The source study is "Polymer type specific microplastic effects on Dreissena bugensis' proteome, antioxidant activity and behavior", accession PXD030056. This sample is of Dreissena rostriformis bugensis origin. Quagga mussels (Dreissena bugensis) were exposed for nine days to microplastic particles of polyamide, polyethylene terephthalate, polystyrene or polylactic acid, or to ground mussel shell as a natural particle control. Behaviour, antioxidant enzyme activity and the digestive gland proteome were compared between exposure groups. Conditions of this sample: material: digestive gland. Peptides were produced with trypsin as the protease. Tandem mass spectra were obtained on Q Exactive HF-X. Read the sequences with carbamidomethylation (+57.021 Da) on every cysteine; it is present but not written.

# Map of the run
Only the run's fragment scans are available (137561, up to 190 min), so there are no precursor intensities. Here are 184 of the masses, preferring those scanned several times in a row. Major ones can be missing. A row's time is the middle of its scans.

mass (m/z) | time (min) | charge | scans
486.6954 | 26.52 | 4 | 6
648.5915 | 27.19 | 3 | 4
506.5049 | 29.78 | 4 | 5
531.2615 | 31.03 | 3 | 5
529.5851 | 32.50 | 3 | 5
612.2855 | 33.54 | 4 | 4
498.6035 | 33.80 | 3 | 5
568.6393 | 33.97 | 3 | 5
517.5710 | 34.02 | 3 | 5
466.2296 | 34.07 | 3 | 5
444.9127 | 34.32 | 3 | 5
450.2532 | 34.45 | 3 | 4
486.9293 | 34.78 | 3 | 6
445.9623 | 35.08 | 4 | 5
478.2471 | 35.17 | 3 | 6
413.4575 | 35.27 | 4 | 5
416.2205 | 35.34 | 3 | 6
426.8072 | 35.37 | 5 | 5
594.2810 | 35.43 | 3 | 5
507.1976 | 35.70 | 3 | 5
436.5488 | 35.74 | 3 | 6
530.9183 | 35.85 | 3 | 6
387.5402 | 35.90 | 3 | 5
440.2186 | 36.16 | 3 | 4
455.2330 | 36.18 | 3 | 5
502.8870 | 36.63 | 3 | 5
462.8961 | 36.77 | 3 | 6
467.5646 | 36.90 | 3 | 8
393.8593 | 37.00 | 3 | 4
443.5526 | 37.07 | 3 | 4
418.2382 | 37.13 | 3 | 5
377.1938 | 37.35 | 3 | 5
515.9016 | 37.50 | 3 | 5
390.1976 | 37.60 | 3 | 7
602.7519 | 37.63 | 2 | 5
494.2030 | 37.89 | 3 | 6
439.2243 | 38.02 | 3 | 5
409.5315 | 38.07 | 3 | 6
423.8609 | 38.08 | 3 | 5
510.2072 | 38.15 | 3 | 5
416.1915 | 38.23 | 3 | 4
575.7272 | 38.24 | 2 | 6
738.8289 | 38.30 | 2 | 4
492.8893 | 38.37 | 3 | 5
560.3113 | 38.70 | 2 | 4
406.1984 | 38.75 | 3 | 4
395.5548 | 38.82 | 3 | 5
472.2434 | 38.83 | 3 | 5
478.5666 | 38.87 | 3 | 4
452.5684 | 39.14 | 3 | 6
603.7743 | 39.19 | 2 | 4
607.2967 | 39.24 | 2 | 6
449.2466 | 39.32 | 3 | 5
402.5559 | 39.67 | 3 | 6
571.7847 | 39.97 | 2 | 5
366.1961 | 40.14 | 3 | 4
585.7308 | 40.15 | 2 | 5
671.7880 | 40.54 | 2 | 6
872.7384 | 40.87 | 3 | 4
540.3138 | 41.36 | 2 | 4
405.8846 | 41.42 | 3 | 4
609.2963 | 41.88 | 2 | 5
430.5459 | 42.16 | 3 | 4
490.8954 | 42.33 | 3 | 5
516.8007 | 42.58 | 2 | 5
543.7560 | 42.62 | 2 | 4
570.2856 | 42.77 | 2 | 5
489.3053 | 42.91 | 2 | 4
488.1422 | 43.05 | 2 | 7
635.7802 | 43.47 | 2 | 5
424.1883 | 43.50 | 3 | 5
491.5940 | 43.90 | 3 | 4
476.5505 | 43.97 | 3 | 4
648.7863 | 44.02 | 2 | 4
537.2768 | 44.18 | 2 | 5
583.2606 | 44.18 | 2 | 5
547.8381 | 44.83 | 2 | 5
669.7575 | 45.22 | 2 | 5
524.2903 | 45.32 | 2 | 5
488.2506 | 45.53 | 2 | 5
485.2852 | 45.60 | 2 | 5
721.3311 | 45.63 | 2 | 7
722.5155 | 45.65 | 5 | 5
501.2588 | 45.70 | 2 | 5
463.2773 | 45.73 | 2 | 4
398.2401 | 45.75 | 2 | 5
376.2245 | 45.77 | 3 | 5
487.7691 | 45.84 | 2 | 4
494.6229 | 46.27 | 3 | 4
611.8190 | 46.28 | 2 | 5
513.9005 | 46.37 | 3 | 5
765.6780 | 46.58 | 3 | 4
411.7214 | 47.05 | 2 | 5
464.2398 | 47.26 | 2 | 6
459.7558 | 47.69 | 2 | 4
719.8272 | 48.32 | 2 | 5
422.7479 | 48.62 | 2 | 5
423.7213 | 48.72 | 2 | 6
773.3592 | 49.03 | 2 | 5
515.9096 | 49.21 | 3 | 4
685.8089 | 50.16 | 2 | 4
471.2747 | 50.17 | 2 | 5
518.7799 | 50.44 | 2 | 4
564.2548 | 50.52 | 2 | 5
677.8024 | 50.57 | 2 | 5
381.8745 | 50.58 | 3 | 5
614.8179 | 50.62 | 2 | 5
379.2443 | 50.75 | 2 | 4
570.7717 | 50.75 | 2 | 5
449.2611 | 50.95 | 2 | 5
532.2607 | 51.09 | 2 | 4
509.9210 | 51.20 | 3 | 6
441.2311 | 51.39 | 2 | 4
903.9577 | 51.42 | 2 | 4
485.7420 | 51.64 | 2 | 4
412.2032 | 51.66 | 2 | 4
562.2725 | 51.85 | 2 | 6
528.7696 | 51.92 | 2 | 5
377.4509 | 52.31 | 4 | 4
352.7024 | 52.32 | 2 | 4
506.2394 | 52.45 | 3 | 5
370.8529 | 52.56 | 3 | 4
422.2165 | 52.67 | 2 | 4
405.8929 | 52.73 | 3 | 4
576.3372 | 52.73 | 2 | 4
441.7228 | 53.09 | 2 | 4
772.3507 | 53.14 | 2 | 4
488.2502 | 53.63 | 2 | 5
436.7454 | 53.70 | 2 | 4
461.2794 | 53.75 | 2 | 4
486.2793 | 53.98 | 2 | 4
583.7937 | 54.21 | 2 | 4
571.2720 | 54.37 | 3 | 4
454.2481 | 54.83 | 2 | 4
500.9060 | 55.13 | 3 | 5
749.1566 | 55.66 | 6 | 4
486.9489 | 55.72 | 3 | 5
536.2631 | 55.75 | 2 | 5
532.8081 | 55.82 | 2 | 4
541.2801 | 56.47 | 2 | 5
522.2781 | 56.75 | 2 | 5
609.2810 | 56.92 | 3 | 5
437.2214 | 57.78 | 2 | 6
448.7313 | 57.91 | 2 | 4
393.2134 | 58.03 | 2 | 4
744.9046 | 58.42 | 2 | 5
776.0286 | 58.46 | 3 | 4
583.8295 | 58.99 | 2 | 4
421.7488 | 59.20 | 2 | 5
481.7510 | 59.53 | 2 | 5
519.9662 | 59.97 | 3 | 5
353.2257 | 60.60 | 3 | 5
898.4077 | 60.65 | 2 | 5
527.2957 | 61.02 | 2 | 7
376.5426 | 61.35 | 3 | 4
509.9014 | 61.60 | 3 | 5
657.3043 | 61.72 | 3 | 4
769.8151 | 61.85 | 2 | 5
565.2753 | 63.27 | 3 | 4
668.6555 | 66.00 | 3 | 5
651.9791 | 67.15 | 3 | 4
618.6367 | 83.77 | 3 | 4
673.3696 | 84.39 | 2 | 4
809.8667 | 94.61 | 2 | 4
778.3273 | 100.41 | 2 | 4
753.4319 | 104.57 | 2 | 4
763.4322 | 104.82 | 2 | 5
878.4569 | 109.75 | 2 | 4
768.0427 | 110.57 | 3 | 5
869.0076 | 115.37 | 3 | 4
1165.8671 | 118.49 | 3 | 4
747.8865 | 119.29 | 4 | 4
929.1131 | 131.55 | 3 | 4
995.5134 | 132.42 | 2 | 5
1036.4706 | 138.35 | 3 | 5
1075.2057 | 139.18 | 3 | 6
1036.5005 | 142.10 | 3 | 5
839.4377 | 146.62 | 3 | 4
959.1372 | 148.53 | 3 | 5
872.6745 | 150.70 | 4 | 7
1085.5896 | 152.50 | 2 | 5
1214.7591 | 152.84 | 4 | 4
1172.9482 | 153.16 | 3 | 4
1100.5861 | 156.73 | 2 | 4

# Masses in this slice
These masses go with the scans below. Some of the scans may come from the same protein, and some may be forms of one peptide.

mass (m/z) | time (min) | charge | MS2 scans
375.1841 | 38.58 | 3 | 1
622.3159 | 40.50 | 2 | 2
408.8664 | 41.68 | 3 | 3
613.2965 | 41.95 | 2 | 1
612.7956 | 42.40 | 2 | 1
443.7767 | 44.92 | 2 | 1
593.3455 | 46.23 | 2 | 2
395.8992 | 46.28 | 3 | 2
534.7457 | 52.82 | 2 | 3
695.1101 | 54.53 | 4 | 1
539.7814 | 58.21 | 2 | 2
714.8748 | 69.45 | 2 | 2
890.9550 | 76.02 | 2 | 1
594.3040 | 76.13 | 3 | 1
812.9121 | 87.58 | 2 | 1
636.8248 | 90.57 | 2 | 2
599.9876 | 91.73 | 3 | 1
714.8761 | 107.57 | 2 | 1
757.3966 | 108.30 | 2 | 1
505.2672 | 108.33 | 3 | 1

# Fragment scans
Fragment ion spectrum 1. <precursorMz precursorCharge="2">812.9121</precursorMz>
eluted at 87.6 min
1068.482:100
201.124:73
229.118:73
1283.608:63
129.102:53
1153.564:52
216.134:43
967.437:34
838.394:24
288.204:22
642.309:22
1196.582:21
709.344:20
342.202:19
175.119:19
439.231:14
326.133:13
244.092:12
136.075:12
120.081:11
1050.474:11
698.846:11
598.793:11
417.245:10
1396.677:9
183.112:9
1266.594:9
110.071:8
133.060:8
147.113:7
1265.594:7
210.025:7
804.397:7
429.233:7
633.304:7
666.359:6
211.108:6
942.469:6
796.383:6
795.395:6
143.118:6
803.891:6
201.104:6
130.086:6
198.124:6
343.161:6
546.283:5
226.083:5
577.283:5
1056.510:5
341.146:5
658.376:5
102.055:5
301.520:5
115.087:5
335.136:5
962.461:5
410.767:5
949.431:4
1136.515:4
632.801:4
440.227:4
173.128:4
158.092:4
Assigned peaks: [(102.055, "imm. E"), (136.075, "imm. Y"), (158.092, "y1-NH3"), (175.119, "y1"), (198.124, "internal-SK-H2O"), (201.124, "a2"), (211.108, "b2-H2O"), (216.134, "internal-SK"), (229.118, "b2"), (288.204, "y2"), (342.202, "b3"), (417.245, "y3"), (429.233, "b4"), (546.283, "y4"), (598.793, "y9^2"), (633.304, "y10-H2O^2"), (642.309, "y10^2"), (658.376, "b6"), (698.846, "y11^2"), (709.344, "y5"), (804.397, "p-NH3^2"), (838.394, "y6"), (949.431, "y7-H2O"), (967.437, "y7"), (1050.474, "y8-H2O"), (1068.482, "y8"), (1196.582, "y9"), (1265.594, "y10-H2O"), (1266.594, "y10-NH3"), (1283.608, "y10")]
Interpretation: DLISKTEEYEELR
Confidence in the match: strong

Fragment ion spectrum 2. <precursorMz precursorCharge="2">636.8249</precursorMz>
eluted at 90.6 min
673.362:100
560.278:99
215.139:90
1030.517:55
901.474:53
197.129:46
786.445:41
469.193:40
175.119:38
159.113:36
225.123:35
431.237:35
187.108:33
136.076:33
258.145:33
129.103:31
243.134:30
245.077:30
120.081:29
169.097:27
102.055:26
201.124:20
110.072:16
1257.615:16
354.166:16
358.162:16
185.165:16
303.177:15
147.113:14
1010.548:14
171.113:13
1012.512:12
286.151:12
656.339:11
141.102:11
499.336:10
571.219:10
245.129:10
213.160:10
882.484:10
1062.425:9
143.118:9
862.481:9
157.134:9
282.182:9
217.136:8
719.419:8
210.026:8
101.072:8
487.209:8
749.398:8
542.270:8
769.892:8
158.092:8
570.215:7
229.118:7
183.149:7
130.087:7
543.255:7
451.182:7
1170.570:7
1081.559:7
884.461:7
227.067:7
Assigned peaks: [(101.072, "imm. Q"), (102.055, "a1"), (158.092, "y1-NH3"), (175.119, "y1"), (201.124, "internal-DL-CO"), (215.139, "a2"), (225.123, "b2-H2O"), (227.067, "internal-ED-H2O"), (229.118, "internal-DL"), (243.134, "b2"), (245.077, "internal-ED"), (286.151, "y2-NH3"), (303.177, "y2"), (354.166, "b3-H2O"), (358.162, "internal-LED"), (431.237, "y3"), (469.193, "b4-H2O"), (487.209, "b4"), (542.270, "y4-H2O"), (543.255, "y4-NH3"), (560.278, "y4"), (656.339, "y5-NH3"), (673.362, "y5"), (786.445, "y6"), (901.474, "y7"), (1012.512, "y8-H2O"), (1030.517, "y8")]
Interpretation: ELEDLLEQQR
Confidence in the match: very strong

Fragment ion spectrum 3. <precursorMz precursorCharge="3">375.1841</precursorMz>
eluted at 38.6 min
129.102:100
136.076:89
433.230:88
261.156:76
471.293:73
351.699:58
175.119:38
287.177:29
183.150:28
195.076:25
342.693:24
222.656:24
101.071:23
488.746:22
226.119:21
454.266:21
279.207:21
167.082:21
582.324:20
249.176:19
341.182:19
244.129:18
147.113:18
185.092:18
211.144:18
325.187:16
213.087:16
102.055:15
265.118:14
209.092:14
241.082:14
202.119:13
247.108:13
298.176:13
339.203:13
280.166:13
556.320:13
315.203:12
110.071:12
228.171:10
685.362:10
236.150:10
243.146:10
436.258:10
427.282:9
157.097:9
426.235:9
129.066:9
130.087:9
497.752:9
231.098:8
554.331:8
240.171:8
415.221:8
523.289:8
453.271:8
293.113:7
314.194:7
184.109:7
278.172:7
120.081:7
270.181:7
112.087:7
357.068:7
Assigned peaks: [(102.055, "a1"), (112.087, "imm. R-NH3"), (136.076, "imm. Y"), (175.119, "y1"), (222.656, "y3^2"), (231.098, "a2"), (241.082, "b2-H2O"), (278.172, "y4-H2O^2"), (287.177, "y4^2"), (314.194, "y2-NH3"), (342.693, "y5-H2O^2"), (351.699, "y5^2"), (427.282, "y3-NH3"), (433.230, "y6^2"), (488.746, "y7-H2O^2"), (497.752, "y7^2"), (556.320, "y4-NH3"), (685.362, "y5-NH3")]
Interpretation: EEYEELRR
Confidence in the match: very strong

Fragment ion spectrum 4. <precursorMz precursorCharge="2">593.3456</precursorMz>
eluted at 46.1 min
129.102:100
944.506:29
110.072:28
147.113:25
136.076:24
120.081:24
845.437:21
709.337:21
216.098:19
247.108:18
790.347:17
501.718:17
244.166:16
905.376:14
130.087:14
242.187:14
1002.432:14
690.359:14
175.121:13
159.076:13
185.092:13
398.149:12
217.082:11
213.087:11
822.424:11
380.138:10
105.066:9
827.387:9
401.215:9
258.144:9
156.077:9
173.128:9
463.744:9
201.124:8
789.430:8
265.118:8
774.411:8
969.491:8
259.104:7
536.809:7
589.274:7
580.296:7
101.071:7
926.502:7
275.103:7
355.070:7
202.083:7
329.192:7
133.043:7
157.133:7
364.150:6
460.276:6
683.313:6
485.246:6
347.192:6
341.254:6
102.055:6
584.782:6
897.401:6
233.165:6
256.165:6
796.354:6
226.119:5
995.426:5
Assigned peaks: [(102.055, "imm. E"), (129.102, "y1-H2O"), (130.087, "y1-NH3"), (147.113, "y1"), (242.187, "b2"), (258.144, "y2-H2O"), (341.254, "b3"), (347.192, "y3"), (460.276, "y4"), (463.744, "y9-H2O^2"), (536.809, "y10^2"), (774.411, "y7"), (845.437, "y8"), (926.502, "y9-H2O"), (944.506, "y9")]
Interpretation: LKVANAELAEK
Confidence in the match: very strong

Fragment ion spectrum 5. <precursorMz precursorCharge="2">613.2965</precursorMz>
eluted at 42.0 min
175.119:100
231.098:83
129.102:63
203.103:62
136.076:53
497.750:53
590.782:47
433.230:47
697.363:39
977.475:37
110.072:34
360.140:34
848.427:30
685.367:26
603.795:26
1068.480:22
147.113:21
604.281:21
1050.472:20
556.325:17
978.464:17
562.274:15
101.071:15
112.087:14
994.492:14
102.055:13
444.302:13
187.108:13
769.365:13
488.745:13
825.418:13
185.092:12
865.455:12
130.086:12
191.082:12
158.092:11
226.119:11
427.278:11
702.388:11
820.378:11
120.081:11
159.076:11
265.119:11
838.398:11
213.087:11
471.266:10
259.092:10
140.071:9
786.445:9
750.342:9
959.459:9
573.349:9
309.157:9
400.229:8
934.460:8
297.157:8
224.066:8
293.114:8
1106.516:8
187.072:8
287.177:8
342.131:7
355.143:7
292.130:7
Assigned peaks: [(102.055, "imm. E"), (112.087, "imm. R-NH3"), (136.076, "imm. Y"), (158.092, "y1-NH3"), (175.119, "y1"), (203.103, "a2"), (213.087, "b2-H2O"), (231.098, "b2"), (259.092, "internal-EE"), (265.119, "internal-EY-CO"), (287.177, "y4^2"), (293.114, "internal-EY"), (342.131, "b3-H2O"), (360.140, "b3"), (427.278, "y3-NH3"), (433.230, "y6^2"), (444.302, "y3"), (488.745, "y7-H2O^2"), (497.750, "y7^2"), (556.325, "y4-NH3"), (562.274, "y8^2"), (573.349, "y4"), (603.795, "p-H2O^2"), (604.281, "p-NH3^2"), (685.367, "y5-NH3"), (702.388, "y5"), (848.427, "y6-NH3"), (865.455, "y6"), (977.475, "y7-NH3"), (994.492, "y7"), (1050.472, "b8"), (1106.516, "y8-NH3")]
Interpretation: TEEYEELRR with an M+1 precursor
Confidence in the match: very strong

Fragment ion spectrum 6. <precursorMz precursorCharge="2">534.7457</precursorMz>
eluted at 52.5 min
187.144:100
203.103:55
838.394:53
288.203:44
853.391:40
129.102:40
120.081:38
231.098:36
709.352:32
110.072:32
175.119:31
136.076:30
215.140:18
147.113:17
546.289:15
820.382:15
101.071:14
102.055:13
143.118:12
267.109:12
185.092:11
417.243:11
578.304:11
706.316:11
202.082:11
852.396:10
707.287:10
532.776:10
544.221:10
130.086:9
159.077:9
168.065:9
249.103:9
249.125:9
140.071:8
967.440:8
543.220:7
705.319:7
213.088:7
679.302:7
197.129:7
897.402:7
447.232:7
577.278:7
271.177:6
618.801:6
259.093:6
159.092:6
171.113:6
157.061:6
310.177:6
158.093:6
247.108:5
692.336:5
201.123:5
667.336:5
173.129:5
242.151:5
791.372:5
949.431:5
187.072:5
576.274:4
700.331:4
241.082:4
Relative to scan 1, this peptide measures about 556.33 Da lighter. Shared peaks include scan 1's y1, y2, y3, y4, y5, y6 and y7.
Assigned peaks: [(102.055, "imm. E"), (136.076, "imm. Y"), (158.093, "y1-NH3"), (175.119, "y1"), (203.103, "a2"), (213.088, "b2-H2O"), (231.098, "b2"), (271.177, "y2-NH3"), (288.203, "y2"), (417.243, "y3"), (546.289, "y4"), (709.352, "y5"), (820.382, "y6-H2O"), (838.394, "y6"), (949.431, "y7-H2O"), (967.440, "y7")]
Interpretation: TEEYEELR
Confidence in the match: very strong

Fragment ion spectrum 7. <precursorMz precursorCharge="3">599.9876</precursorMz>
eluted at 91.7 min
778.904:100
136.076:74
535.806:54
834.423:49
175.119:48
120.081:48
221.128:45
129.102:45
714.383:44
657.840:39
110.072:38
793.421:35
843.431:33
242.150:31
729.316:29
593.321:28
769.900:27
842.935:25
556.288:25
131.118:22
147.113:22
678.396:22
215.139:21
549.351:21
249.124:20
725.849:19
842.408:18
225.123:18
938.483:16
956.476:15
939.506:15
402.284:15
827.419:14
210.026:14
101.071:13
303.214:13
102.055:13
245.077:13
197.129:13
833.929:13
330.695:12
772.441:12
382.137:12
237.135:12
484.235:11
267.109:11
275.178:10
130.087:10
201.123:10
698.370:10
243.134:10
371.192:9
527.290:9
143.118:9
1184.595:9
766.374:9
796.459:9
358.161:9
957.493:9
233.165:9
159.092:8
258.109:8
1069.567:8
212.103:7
Assigned peaks: [(101.071, "imm. Q"), (102.055, "imm. E"), (175.119, "y1"), (225.123, "b2-NH3"), (242.150, "b2"), (358.161, "internal-LED"), (371.192, "b3"), (527.290, "y8-NH3^2"), (535.806, "y8^2"), (593.321, "y9^2"), (657.840, "y10^2"), (698.370, "y5-NH3"), (714.383, "y11^2"), (769.900, "y12-H2O^2"), (778.904, "y12^2"), (827.419, "y6-NH3"), (833.929, "y13-H2O^2"), (834.423, "y13-NH3^2"), (842.935, "y13^2"), (843.431, "y13^2+i"), (939.506, "y7-H2O")]
Interpretation: IQELEDLLEQQRQR
Confidence in the match: very strong

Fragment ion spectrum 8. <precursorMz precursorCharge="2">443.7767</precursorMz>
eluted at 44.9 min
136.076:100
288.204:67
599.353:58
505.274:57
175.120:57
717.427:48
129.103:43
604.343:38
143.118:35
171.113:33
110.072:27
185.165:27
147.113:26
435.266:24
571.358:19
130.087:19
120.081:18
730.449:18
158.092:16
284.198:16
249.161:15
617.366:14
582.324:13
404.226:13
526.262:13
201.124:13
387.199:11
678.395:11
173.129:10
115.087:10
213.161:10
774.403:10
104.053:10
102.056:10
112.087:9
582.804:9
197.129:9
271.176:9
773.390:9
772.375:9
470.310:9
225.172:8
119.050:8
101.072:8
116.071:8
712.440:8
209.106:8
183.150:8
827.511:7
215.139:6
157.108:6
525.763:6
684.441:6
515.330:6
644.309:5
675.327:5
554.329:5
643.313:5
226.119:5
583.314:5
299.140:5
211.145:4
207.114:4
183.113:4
Assigned peaks: [(102.056, "imm. E"), (112.087, "imm. R-NH3"), (157.108, "y1-H2O"), (158.092, "y1-NH3"), (175.120, "y1"), (271.176, "y2-NH3"), (288.204, "y2"), (435.266, "p-NH3^2"), (470.310, "b4"), (571.358, "a5"), (582.324, "b5-NH3"), (599.353, "b5"), (617.366, "y5"), (684.441, "a6"), (712.440, "b6"), (730.449, "y6")]
Interpretation: RLTVELR
Confidence in the match: very strong

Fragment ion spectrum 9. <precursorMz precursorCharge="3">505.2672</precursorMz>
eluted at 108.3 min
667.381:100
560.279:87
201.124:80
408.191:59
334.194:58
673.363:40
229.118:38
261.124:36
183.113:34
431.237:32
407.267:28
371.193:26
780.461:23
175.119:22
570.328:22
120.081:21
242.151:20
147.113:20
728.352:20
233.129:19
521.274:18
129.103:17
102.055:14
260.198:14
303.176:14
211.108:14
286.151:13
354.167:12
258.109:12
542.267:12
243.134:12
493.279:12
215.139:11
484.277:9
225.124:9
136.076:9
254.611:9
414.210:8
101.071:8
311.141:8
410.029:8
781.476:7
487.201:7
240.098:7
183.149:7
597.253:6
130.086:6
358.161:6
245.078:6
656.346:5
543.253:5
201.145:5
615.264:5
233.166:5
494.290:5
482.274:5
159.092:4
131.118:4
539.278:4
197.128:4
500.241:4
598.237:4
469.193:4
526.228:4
Against scan 2, this peptide measures about 241.14 Da heavier. Recurring here: scan 2's y1, y2, y3, y4 and y5. Shifted by that mass: scan 2's b2 to 484.277 (b4 here), b4 to 728.352 (b6 here).
Assigned peaks: [(101.071, "imm. Q"), (102.055, "imm. E"), (175.119, "y1"), (225.124, "b2-NH3"), (242.151, "b2"), (286.151, "y2-NH3"), (303.176, "y2"), (354.167, "b3-NH3"), (358.161, "internal-LED"), (371.193, "b3"), (414.210, "y3-NH3"), (431.237, "y3"), (484.277, "b4"), (487.201, "internal-ELED"), (542.267, "y4-H2O"), (543.253, "y4-NH3"), (560.279, "y4"), (673.363, "y5"), (728.352, "b6")]
Interpretation: IQELEDLLEQQR
Confidence in the match: very strong

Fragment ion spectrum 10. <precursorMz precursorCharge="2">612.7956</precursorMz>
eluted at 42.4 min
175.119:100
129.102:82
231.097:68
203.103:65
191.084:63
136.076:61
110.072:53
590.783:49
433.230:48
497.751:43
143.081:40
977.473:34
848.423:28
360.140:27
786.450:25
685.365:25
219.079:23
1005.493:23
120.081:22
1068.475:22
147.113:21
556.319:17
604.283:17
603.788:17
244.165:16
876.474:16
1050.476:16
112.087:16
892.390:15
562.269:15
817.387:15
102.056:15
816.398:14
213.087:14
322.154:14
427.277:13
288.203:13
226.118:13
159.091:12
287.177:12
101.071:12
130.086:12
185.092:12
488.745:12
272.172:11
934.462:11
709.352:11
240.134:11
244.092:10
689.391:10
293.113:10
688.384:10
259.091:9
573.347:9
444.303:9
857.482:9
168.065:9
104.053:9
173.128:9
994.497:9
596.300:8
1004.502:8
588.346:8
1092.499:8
Compared with scan 3, this peptide measures about 101.05 Da heavier. Recurring here: scan 3's y1, y4^2, y6^2 and y7^2.
Assigned peaks: [(102.056, "imm. E"), (112.087, "imm. R-NH3"), (136.076, "imm. Y"), (175.119, "y1"), (203.103, "a2"), (213.087, "b2-H2O"), (231.097, "b2"), (259.091, "internal-EE"), (287.177, "y4^2"), (293.113, "internal-EY"), (360.140, "b3"), (427.277, "y3-NH3"), (433.230, "y6^2"), (444.303, "y3"), (488.745, "y7-H2O^2"), (497.751, "y7^2"), (556.319, "y4-NH3"), (562.269, "y8^2"), (573.347, "y4"), (603.788, "p-H2O^2"), (604.283, "p-NH3^2"), (685.365, "y5-NH3"), (848.423, "y6-NH3"), (977.473, "y7-NH3"), (994.497, "y7"), (1050.476, "b8")]
Interpretation: TEEYEELRR
Confidence in the match: very strong

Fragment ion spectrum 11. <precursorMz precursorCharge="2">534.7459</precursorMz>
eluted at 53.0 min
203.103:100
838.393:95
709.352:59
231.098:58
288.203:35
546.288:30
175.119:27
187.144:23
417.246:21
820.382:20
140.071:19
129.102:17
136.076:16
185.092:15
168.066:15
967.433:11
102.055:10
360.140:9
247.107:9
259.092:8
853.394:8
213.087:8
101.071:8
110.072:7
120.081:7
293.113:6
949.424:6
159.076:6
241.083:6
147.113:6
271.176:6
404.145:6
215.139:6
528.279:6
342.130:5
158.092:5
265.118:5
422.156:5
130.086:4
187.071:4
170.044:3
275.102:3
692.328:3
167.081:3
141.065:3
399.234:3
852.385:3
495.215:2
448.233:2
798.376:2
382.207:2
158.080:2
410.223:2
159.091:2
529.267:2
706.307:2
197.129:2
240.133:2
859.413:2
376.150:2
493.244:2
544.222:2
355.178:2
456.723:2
The same precursor as scan 6 and at about the same time. The peaks in common include scan 6's b2, y1, y2, y3, y4, y5, y6 and y7.
Assigned peaks: [(102.055, "imm. E"), (136.076, "imm. Y"), (158.092, "y1-NH3"), (175.119, "y1"), (203.103, "a2"), (213.087, "b2-H2O"), (231.098, "b2"), (241.083, "internal-EE-H2O"), (259.092, "internal-EE"), (265.118, "internal-EY-CO"), (271.176, "y2-NH3"), (275.102, "internal-EY-H2O"), (288.203, "y2"), (293.113, "internal-EY"), (342.130, "b3-H2O"), (355.178, "y5^2"), (360.140, "b3"), (399.234, "y3-H2O"), (404.145, "internal-EEY-H2O"), (417.246, "y3"), (422.156, "internal-EEY"), (528.279, "y4-H2O"), (529.267, "y4-NH3"), (546.288, "y4"), (692.328, "y5-NH3"), (709.352, "y5"), (820.382, "y6-H2O"), (838.393, "y6"), (949.424, "y7-H2O"), (967.433, "y7")]
Interpretation: TEEYEELR
Confidence in the match: very strong

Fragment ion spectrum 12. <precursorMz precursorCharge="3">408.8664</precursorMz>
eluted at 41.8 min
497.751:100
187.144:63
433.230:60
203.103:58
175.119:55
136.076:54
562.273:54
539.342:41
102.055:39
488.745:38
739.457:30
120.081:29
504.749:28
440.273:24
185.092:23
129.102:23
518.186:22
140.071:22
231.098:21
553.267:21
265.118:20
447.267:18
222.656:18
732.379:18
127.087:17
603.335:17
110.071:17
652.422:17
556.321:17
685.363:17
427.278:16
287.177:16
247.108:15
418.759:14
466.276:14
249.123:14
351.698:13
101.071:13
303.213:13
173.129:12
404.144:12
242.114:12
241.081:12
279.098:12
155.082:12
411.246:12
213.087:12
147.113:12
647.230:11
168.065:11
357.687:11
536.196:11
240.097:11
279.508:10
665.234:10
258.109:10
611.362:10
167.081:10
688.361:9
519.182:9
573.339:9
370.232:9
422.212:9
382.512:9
The same neutral mass as scan 10, at another charge. The peaks in common include scan 10's b2, y1, y4^2, y6^2, y7^2 and y8^2.
Assigned peaks: [(102.055, "imm. E"), (136.076, "imm. Y"), (175.119, "y1"), (203.103, "a2"), (213.087, "b2-H2O"), (222.656, "y3^2"), (231.098, "b2"), (287.177, "y4^2"), (351.698, "y5^2"), (427.278, "y3-NH3"), (433.230, "y6^2"), (488.745, "y7-H2O^2"), (497.751, "y7^2"), (553.267, "y8-H2O^2"), (556.321, "y4-NH3"), (562.273, "y8^2"), (685.363, "y5-NH3")]
Interpretation: TEEYEELRR
Confidence in the match: very strong
Likely co-fragmented peptide: QEYDEAGPSIVHRK, 4+, precursor 407.96. Ions: y1 147.113, b2 258.109, y2 303.213, y3 440.273, b4 536.196, y4 539.342, y5 652.422, y6 739.457

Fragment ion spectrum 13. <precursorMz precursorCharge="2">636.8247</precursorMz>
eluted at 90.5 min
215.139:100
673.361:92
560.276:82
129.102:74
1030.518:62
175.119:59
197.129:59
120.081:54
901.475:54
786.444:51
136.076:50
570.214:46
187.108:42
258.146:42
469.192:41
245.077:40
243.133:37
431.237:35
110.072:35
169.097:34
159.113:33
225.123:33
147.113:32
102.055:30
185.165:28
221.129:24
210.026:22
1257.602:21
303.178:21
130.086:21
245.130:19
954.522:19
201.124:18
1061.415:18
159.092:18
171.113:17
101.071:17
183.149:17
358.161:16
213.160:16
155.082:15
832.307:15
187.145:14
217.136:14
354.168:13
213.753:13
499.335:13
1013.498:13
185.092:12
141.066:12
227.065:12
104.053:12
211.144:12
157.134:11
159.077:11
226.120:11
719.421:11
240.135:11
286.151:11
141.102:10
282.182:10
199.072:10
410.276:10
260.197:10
Same precursor as scan 2 and at about the same time. Shared peaks include scan 2's y1, y2, y3, y4, y5, y6, y7 and y8.
Assigned peaks: [(101.071, "imm. Q"), (102.055, "a1"), (175.119, "y1"), (215.139, "a2"), (225.123, "b2-H2O"), (227.065, "internal-ED-H2O"), (243.133, "b2"), (245.077, "internal-ED"), (286.151, "y2-NH3"), (303.178, "y2"), (354.168, "b3-H2O"), (358.161, "internal-LED"), (431.237, "y3"), (469.192, "b4-H2O"), (560.276, "y4"), (673.361, "y5"), (786.444, "y6"), (901.475, "y7"), (1013.498, "y8-NH3"), (1030.518, "y8")]
Interpretation: ELEDLLEQQR
Confidence in the match: very strong

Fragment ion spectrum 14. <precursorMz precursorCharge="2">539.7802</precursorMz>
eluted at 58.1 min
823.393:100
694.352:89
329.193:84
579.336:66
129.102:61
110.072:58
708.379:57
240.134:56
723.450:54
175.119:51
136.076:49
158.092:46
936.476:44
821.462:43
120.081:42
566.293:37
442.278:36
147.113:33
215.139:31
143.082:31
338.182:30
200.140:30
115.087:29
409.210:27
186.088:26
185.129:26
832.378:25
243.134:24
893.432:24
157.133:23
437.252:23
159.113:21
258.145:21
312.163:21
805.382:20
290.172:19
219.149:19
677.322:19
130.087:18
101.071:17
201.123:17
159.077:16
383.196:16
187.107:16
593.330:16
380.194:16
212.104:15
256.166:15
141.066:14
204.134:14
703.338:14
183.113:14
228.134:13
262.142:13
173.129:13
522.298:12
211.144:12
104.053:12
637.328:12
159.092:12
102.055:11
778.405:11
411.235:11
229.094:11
Assigned peaks: [(101.071, "imm. Q"), (102.055, "imm. E"), (115.087, "a2"), (136.076, "imm. Y"), (143.082, "b2"), (158.092, "y1-NH3"), (175.119, "y1"), (256.166, "b3"), (338.182, "y2"), (437.252, "y3"), (566.293, "y4"), (677.322, "y5-NH3"), (694.352, "y5"), (805.382, "y6-H2O"), (823.393, "y6"), (936.476, "y7")]
Interpretation: AALEQEVYR
Confidence in the match: very strong

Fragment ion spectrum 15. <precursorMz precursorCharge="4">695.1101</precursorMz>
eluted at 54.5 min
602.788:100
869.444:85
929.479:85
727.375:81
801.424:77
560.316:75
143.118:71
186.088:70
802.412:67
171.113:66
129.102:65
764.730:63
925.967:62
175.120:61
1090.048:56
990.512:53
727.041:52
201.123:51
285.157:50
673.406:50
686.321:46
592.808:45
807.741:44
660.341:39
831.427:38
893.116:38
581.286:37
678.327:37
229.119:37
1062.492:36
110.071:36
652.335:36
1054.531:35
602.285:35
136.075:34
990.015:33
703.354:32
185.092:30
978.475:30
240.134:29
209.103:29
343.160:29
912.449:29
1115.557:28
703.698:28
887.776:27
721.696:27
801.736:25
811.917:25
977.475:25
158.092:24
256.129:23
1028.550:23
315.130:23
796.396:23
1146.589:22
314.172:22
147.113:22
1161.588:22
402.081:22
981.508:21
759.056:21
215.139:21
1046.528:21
Assigned peaks: [(110.071, "imm. H"), (143.118, "a2"), (158.092, "y1-NH3"), (171.113, "b2"), (175.120, "y1"), (186.088, "internal-AN"), (201.123, "internal-LS"), (285.157, "b3"), (314.172, "internal-AEL"), (315.130, "internal-NAE"), (560.316, "y5"), (581.286, "b6-NH3"), (652.335, "b7-NH3"), (660.341, "y17^3"), (673.406, "y6"), (703.354, "y18^3"), (727.041, "y19^3"), (727.375, "y19^3+i"), (764.730, "y20^3"), (807.741, "y21^3"), (811.917, "y14^2"), (831.427, "y22^3"), (869.444, "y23^3"), (893.116, "y24^3"), (925.967, "y16^2"), (981.508, "y9"), (990.015, "y17^2"), (990.512, "y17^2+i"), (1054.531, "y18^2"), (1090.048, "y19^2"), (1146.589, "y20^2")]
Interpretation: VANAELAEKNNNLERENGHLSGQLR with an M+1 precursor
Confidence in the match: very strong

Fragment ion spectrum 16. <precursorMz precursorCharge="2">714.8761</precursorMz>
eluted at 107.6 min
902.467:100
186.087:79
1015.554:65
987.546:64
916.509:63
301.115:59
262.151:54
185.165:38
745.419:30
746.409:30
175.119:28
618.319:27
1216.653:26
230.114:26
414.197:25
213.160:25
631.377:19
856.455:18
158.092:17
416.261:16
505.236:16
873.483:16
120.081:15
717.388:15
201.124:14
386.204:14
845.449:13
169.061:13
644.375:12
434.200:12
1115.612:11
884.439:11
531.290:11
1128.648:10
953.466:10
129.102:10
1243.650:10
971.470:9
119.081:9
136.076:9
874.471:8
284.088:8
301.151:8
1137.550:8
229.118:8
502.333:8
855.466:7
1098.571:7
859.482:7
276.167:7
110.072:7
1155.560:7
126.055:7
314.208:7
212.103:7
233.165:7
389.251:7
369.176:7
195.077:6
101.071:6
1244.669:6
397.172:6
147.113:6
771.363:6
Assigned peaks: [(101.071, "a1"), (158.092, "y1-NH3"), (175.119, "y1"), (386.204, "a4"), (397.172, "b4-NH3"), (414.197, "b4"), (902.467, "y8"), (1015.554, "y9")]
Interpretation: QVADLTAENQALR
Confidence in the match: strong
Likely co-fragmented peptide: IFCVHGGLSPSIQTLDQIR, 3+, precursor 714.38. Ions: y3 416.261, y4 531.290, y5 644.375, y6 745.419, b7 771.363, y7 873.483, b8 884.439, b11 1155.560

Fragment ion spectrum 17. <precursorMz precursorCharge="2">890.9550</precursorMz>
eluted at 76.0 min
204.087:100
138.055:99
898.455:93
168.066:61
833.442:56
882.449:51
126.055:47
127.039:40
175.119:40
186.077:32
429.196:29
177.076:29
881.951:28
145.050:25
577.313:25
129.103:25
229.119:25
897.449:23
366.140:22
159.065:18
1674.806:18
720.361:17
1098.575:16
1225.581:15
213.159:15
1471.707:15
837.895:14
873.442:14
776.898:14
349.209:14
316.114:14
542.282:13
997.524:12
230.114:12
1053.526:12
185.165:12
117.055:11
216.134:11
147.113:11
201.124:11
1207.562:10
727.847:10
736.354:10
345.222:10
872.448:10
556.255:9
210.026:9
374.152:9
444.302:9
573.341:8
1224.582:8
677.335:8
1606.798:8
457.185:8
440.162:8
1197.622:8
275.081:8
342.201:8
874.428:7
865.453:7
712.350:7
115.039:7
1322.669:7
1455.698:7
Relative to scan 1, the neutral mass is about 156.09 Da heavier. Shared peaks include that scan's b2, b3 and y1. Moved by the same mass, divided by the ion's charge: that scan's y3 to 573.341 (y4 here), y8 to 1224.582 (y9 here), y10^2 to 720.361 (y11^2 here), y11^2 to 776.898 (y12^2 here).
Assigned peaks: [(175.119, "y1"), (201.124, "a2"), (229.119, "b2"), (342.201, "b3"), (444.302, "y3"), (573.341, "y4"), (720.361, "y11^2"), (776.898, "y12^2"), (833.442, "y13^2"), (865.453, "y6"), (881.951, "p-H2O^2"), (882.449, "p-NH3^2"), (898.455, "b8-H2O"), (1207.562, "y9-NH3"), (1224.582, "y9"), (1606.798, "b13")]
Interpretation: DLISKTEEYEELRR
Confidence in the match: very strong

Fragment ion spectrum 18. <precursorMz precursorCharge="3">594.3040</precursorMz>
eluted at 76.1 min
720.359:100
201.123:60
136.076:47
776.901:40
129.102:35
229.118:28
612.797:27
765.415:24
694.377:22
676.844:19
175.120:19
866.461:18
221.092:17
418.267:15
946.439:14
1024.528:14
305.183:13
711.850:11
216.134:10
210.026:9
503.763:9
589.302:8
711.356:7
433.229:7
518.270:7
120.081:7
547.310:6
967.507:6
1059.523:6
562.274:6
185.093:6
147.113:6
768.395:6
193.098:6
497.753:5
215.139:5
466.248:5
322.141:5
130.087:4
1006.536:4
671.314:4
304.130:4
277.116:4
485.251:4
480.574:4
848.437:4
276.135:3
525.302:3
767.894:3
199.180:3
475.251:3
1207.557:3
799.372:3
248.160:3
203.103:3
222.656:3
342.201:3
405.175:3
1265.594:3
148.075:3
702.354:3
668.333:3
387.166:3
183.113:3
Same neutral mass as scan 17, at another charge and at about the same time. Recurring here: that scan's b2, b3, y1, y11^2 and y12^2.
Assigned peaks: [(136.076, "imm. Y"), (175.120, "y1"), (201.123, "a2"), (216.134, "internal-SK"), (222.656, "y3^2"), (229.118, "b2"), (342.201, "b3"), (433.229, "y6^2"), (480.574, "y11^3"), (497.753, "y7^2"), (518.270, "y12^3"), (562.274, "y8^2"), (612.797, "y9^2"), (668.333, "y10-NH3^2"), (676.844, "y10^2"), (711.356, "y11-H2O^2"), (711.850, "y11-NH3^2"), (720.359, "y11^2"), (767.894, "y12-H2O^2"), (768.395, "y12-NH3^2"), (776.901, "y12^2"), (1207.557, "y9-NH3")]
Interpretation: DLISKTEEYEELRR
Confidence in the match: very strong

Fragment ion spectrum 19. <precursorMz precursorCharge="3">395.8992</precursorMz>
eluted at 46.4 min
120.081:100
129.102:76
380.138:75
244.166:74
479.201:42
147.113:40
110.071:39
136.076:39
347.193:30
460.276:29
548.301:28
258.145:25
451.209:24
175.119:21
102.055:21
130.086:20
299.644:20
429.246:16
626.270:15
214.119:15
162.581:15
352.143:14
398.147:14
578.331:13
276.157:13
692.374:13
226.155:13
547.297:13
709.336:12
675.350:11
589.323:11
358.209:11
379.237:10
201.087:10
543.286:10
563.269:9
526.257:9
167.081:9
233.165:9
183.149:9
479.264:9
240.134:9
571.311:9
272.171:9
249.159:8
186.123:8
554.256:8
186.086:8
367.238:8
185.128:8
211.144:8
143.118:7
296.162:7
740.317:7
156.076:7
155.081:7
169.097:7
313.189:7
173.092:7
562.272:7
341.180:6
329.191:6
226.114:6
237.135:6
Same neutral mass as scan 4, in a different charge state and at about the same time. Shared peaks include scan 4's y1, y3 and y4.
Assigned peaks: [(102.055, "imm. E"), (129.102, "y1-H2O"), (130.086, "y1-NH3"), (147.113, "y1"), (258.145, "y2-H2O"), (276.157, "y2"), (347.193, "y3"), (460.276, "y4"), (571.311, "y5-H2O"), (589.323, "y5")]
Interpretation: LKVANAELAEK
Confidence in the match: very strong

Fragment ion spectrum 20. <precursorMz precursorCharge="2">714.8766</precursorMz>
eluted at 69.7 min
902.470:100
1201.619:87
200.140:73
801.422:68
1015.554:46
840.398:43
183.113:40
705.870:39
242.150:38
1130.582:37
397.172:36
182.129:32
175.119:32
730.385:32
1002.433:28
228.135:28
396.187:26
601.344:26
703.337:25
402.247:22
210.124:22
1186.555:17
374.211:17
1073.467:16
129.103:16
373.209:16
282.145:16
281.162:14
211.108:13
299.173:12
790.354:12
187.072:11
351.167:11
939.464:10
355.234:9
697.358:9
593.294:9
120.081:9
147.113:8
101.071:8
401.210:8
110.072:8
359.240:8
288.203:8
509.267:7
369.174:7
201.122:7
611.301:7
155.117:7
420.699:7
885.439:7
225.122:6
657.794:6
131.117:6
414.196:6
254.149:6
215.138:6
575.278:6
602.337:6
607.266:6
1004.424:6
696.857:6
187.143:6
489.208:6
Same precursor as scan 16, but 38 min earlier. Shared peaks include scan 16's b4, y1, y8 and y9.
Assigned peaks: [(101.071, "a1"), (175.119, "y1"), (187.072, "internal-AD"), (187.143, "internal-LT-CO"), (200.140, "a2"), (210.124, "b2-H2O"), (211.108, "b2-NH3"), (215.138, "internal-LT"), (228.135, "b2"), (281.162, "b3-H2O"), (282.145, "b3-NH3"), (288.203, "y2"), (299.173, "b3"), (359.240, "y3"), (396.187, "b4-H2O"), (397.172, "b4-NH3"), (401.210, "y7^2"), (414.196, "b4"), (509.267, "b5-H2O"), (601.344, "y5"), (611.301, "b6-NH3"), (705.870, "p-H2O^2"), (730.385, "y6"), (801.422, "y7"), (885.439, "y8-NH3"), (902.470, "y8"), (1015.554, "y9"), (1130.582, "y10"), (1201.619, "y11")]
Interpretation: QVADLTAENQALR
Confidence in the match: very strong
Likely co-fragmented peptide: IQIAPDSNGMPER, 2+, precursor 714.35. Ions: b2 242.150, b3 355.234, y7 790.354, y9 1002.433, y10 1073.467, y11 1186.555

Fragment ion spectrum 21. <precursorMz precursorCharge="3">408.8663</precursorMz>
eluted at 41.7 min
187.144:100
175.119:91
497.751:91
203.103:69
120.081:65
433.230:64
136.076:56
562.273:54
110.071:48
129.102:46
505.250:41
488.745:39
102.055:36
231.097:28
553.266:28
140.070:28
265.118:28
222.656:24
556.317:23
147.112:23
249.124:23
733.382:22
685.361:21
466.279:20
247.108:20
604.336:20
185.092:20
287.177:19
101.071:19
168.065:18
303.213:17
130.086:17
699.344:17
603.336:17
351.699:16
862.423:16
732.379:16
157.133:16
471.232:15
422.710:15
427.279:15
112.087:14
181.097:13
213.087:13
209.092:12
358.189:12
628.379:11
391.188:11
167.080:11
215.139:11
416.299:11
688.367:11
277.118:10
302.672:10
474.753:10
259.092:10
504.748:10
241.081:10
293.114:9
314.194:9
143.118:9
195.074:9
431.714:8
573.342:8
Same precursor as scan 12 and at about the same time. Recurring here: scan 12's b2, y1, y3^2, y4^2, y5^2, y6^2, y7^2 and y8^2.
Assigned peaks: [(102.055, "imm. E"), (112.087, "imm. R-NH3"), (136.076, "imm. Y"), (175.119, "y1"), (203.103, "a2"), (213.087, "b2-H2O"), (222.656, "y3^2"), (231.097, "b2"), (241.081, "internal-EE-H2O"), (259.092, "internal-EE"), (265.118, "internal-EY-CO"), (287.177, "y4^2"), (293.114, "internal-EY"), (314.194, "y2-NH3"), (351.699, "y5^2"), (427.279, "y3-NH3"), (433.230, "y6^2"), (488.745, "y7-H2O^2"), (497.751, "y7^2"), (553.266, "y8-H2O^2"), (556.317, "y4-NH3"), (562.273, "y8^2"), (573.342, "y4"), (685.361, "y5-NH3")]
Interpretation: TEEYEELRR
Confidence in the match: very strong

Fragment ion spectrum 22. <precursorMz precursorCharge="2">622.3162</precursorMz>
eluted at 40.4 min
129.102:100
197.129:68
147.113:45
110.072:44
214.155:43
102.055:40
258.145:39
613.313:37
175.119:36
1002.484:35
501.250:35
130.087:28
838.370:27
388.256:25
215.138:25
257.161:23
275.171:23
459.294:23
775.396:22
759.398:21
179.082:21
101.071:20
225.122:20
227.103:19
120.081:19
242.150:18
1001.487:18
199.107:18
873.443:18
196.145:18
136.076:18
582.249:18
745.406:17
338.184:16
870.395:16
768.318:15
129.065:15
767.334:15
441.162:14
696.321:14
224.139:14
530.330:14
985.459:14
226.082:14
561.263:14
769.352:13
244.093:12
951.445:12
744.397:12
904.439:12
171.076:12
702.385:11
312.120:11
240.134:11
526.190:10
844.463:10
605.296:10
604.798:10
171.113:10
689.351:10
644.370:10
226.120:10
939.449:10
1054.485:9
Assigned peaks: [(101.071, "a1"), (102.055, "imm. E"), (129.102, "y1-H2O"), (130.087, "y1-NH3"), (147.113, "y1"), (214.155, "a2"), (224.139, "b2-H2O"), (225.122, "b2-NH3"), (242.150, "b2"), (257.161, "y2-H2O"), (258.145, "y2-NH3"), (275.171, "y2"), (388.256, "y3"), (459.294, "y4"), (530.330, "y5"), (582.249, "b5-H2O"), (613.313, "p-H2O^2"), (644.370, "y6"), (759.398, "y7"), (767.334, "b7-H2O"), (768.318, "b7-NH3"), (838.370, "b8-H2O"), (873.443, "y8"), (951.445, "b9-H2O"), (985.459, "y9-NH3"), (1002.484, "y9")]
Interpretation: QLENDNAALQK
Confidence in the match: very strong

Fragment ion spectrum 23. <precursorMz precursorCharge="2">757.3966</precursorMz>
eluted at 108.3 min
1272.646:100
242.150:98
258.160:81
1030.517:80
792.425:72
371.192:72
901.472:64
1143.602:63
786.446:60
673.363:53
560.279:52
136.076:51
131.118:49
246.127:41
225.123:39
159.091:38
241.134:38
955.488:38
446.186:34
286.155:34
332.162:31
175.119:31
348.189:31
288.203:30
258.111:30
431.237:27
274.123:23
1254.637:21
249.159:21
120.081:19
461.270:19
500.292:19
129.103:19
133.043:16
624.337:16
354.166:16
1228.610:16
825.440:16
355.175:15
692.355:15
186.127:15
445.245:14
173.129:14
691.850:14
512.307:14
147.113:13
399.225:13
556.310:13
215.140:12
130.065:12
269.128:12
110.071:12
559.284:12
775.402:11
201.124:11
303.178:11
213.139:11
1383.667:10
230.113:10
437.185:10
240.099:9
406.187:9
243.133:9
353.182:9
Same neutral mass as scan 9, in a different charge state and at about the same time. Shared peaks include scan 9's b2, b3, y1, y2, y3, y4 and y5.
Assigned peaks: [(175.119, "y1"), (215.140, "internal-EL-CO"), (225.123, "b2-NH3"), (230.113, "internal-QE-CO"), (240.099, "internal-QE-H2O"), (242.150, "b2"), (243.133, "internal-EL"), (258.111, "internal-QE"), (303.178, "y2"), (353.182, "b3-H2O"), (354.166, "b3-NH3"), (371.192, "b3"), (431.237, "y3"), (560.279, "y4"), (673.363, "y5"), (691.850, "y11-H2O^2"), (692.355, "y11-H2O^2+i"), (786.446, "y6"), (901.472, "y7"), (1030.517, "y8"), (1143.602, "y9"), (1254.637, "y10-H2O"), (1272.646, "y10"), (1383.667, "y11-NH3")]
Interpretation: IQELEDLLEQQR
Confidence in the match: very strong
Likely co-fragmented peptide: WVCIYPAYINSK, 2+, precursor 757.38. Ions: y1 147.113, b2 286.155, y3 348.189, b3 446.186, y4 461.270, y5 624.337, y7 792.425, y8 955.488, y10 1228.610

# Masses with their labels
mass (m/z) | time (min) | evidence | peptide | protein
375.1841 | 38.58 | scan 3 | EEYEELRR | Paramyosin (A0A9D4QQI0)
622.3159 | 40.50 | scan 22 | QLENDNAALQK | Paramyosin (A0A9D4QQI0)
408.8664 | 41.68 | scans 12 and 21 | TEEYEELRR | Paramyosin (A0A9D4QQI0)
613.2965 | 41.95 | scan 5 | TEEYEELRR with an M+1 precursor | Paramyosin (A0A9D4QQI0)
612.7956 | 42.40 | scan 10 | TEEYEELRR | Paramyosin (A0A9D4QQI0)
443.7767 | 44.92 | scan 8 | RLTVELR | Paramyosin (A0A9D4QQI0)
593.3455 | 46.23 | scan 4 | LKVANAELAEK | Paramyosin (A0A9D4QQI0)
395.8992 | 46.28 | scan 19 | LKVANAELAEK | Paramyosin (A0A9D4QQI0)
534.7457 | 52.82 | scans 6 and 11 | TEEYEELR | Paramyosin (A0A9D4QQI0)
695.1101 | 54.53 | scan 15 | VANAELAEKNNNLERENGHLSGQLR with an M+1 precursor | Paramyosin (A0A9D4QQI0)
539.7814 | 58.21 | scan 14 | AALEQEVYR | Paramyosin (A0A9D4QQI0)
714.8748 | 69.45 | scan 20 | QVADLTAENQALR | Paramyosin (A0A9D4QQI0)
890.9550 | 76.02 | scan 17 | DLISKTEEYEELRR | Paramyosin (A0A9D4QQI0)
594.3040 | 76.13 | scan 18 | DLISKTEEYEELRR | Paramyosin (A0A9D4QQI0)
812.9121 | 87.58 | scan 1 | DLISKTEEYEELR | Paramyosin (A0A9D4QQI0)
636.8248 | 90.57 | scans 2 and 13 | ELEDLLEQQR | Paramyosin (A0A9D4QQI0)
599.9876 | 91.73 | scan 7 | IQELEDLLEQQRQR | Paramyosin (A0A9D4QQI0)
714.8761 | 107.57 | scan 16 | QVADLTAENQALR | Paramyosin (A0A9D4QQI0)
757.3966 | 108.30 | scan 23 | IQELEDLLEQQR | Paramyosin (A0A9D4QQI0)
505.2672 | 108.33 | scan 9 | IQELEDLLEQQR | Paramyosin (A0A9D4QQI0)

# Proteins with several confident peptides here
- Scans 1, 2, 3, 4, 5, 6, 7, 8, 9, 10, 11, 12, 13, 14, 15, 16, 17, 18, 19, 20, 21, 22 and 23: 14 peptides of Paramyosin (DPMN_112278, A0A9D4QQI0, Dreissena polymorpha). These scans cover residues 300-313, 319-332, 342-348, 370-393 and 397-432 of its 868 residues.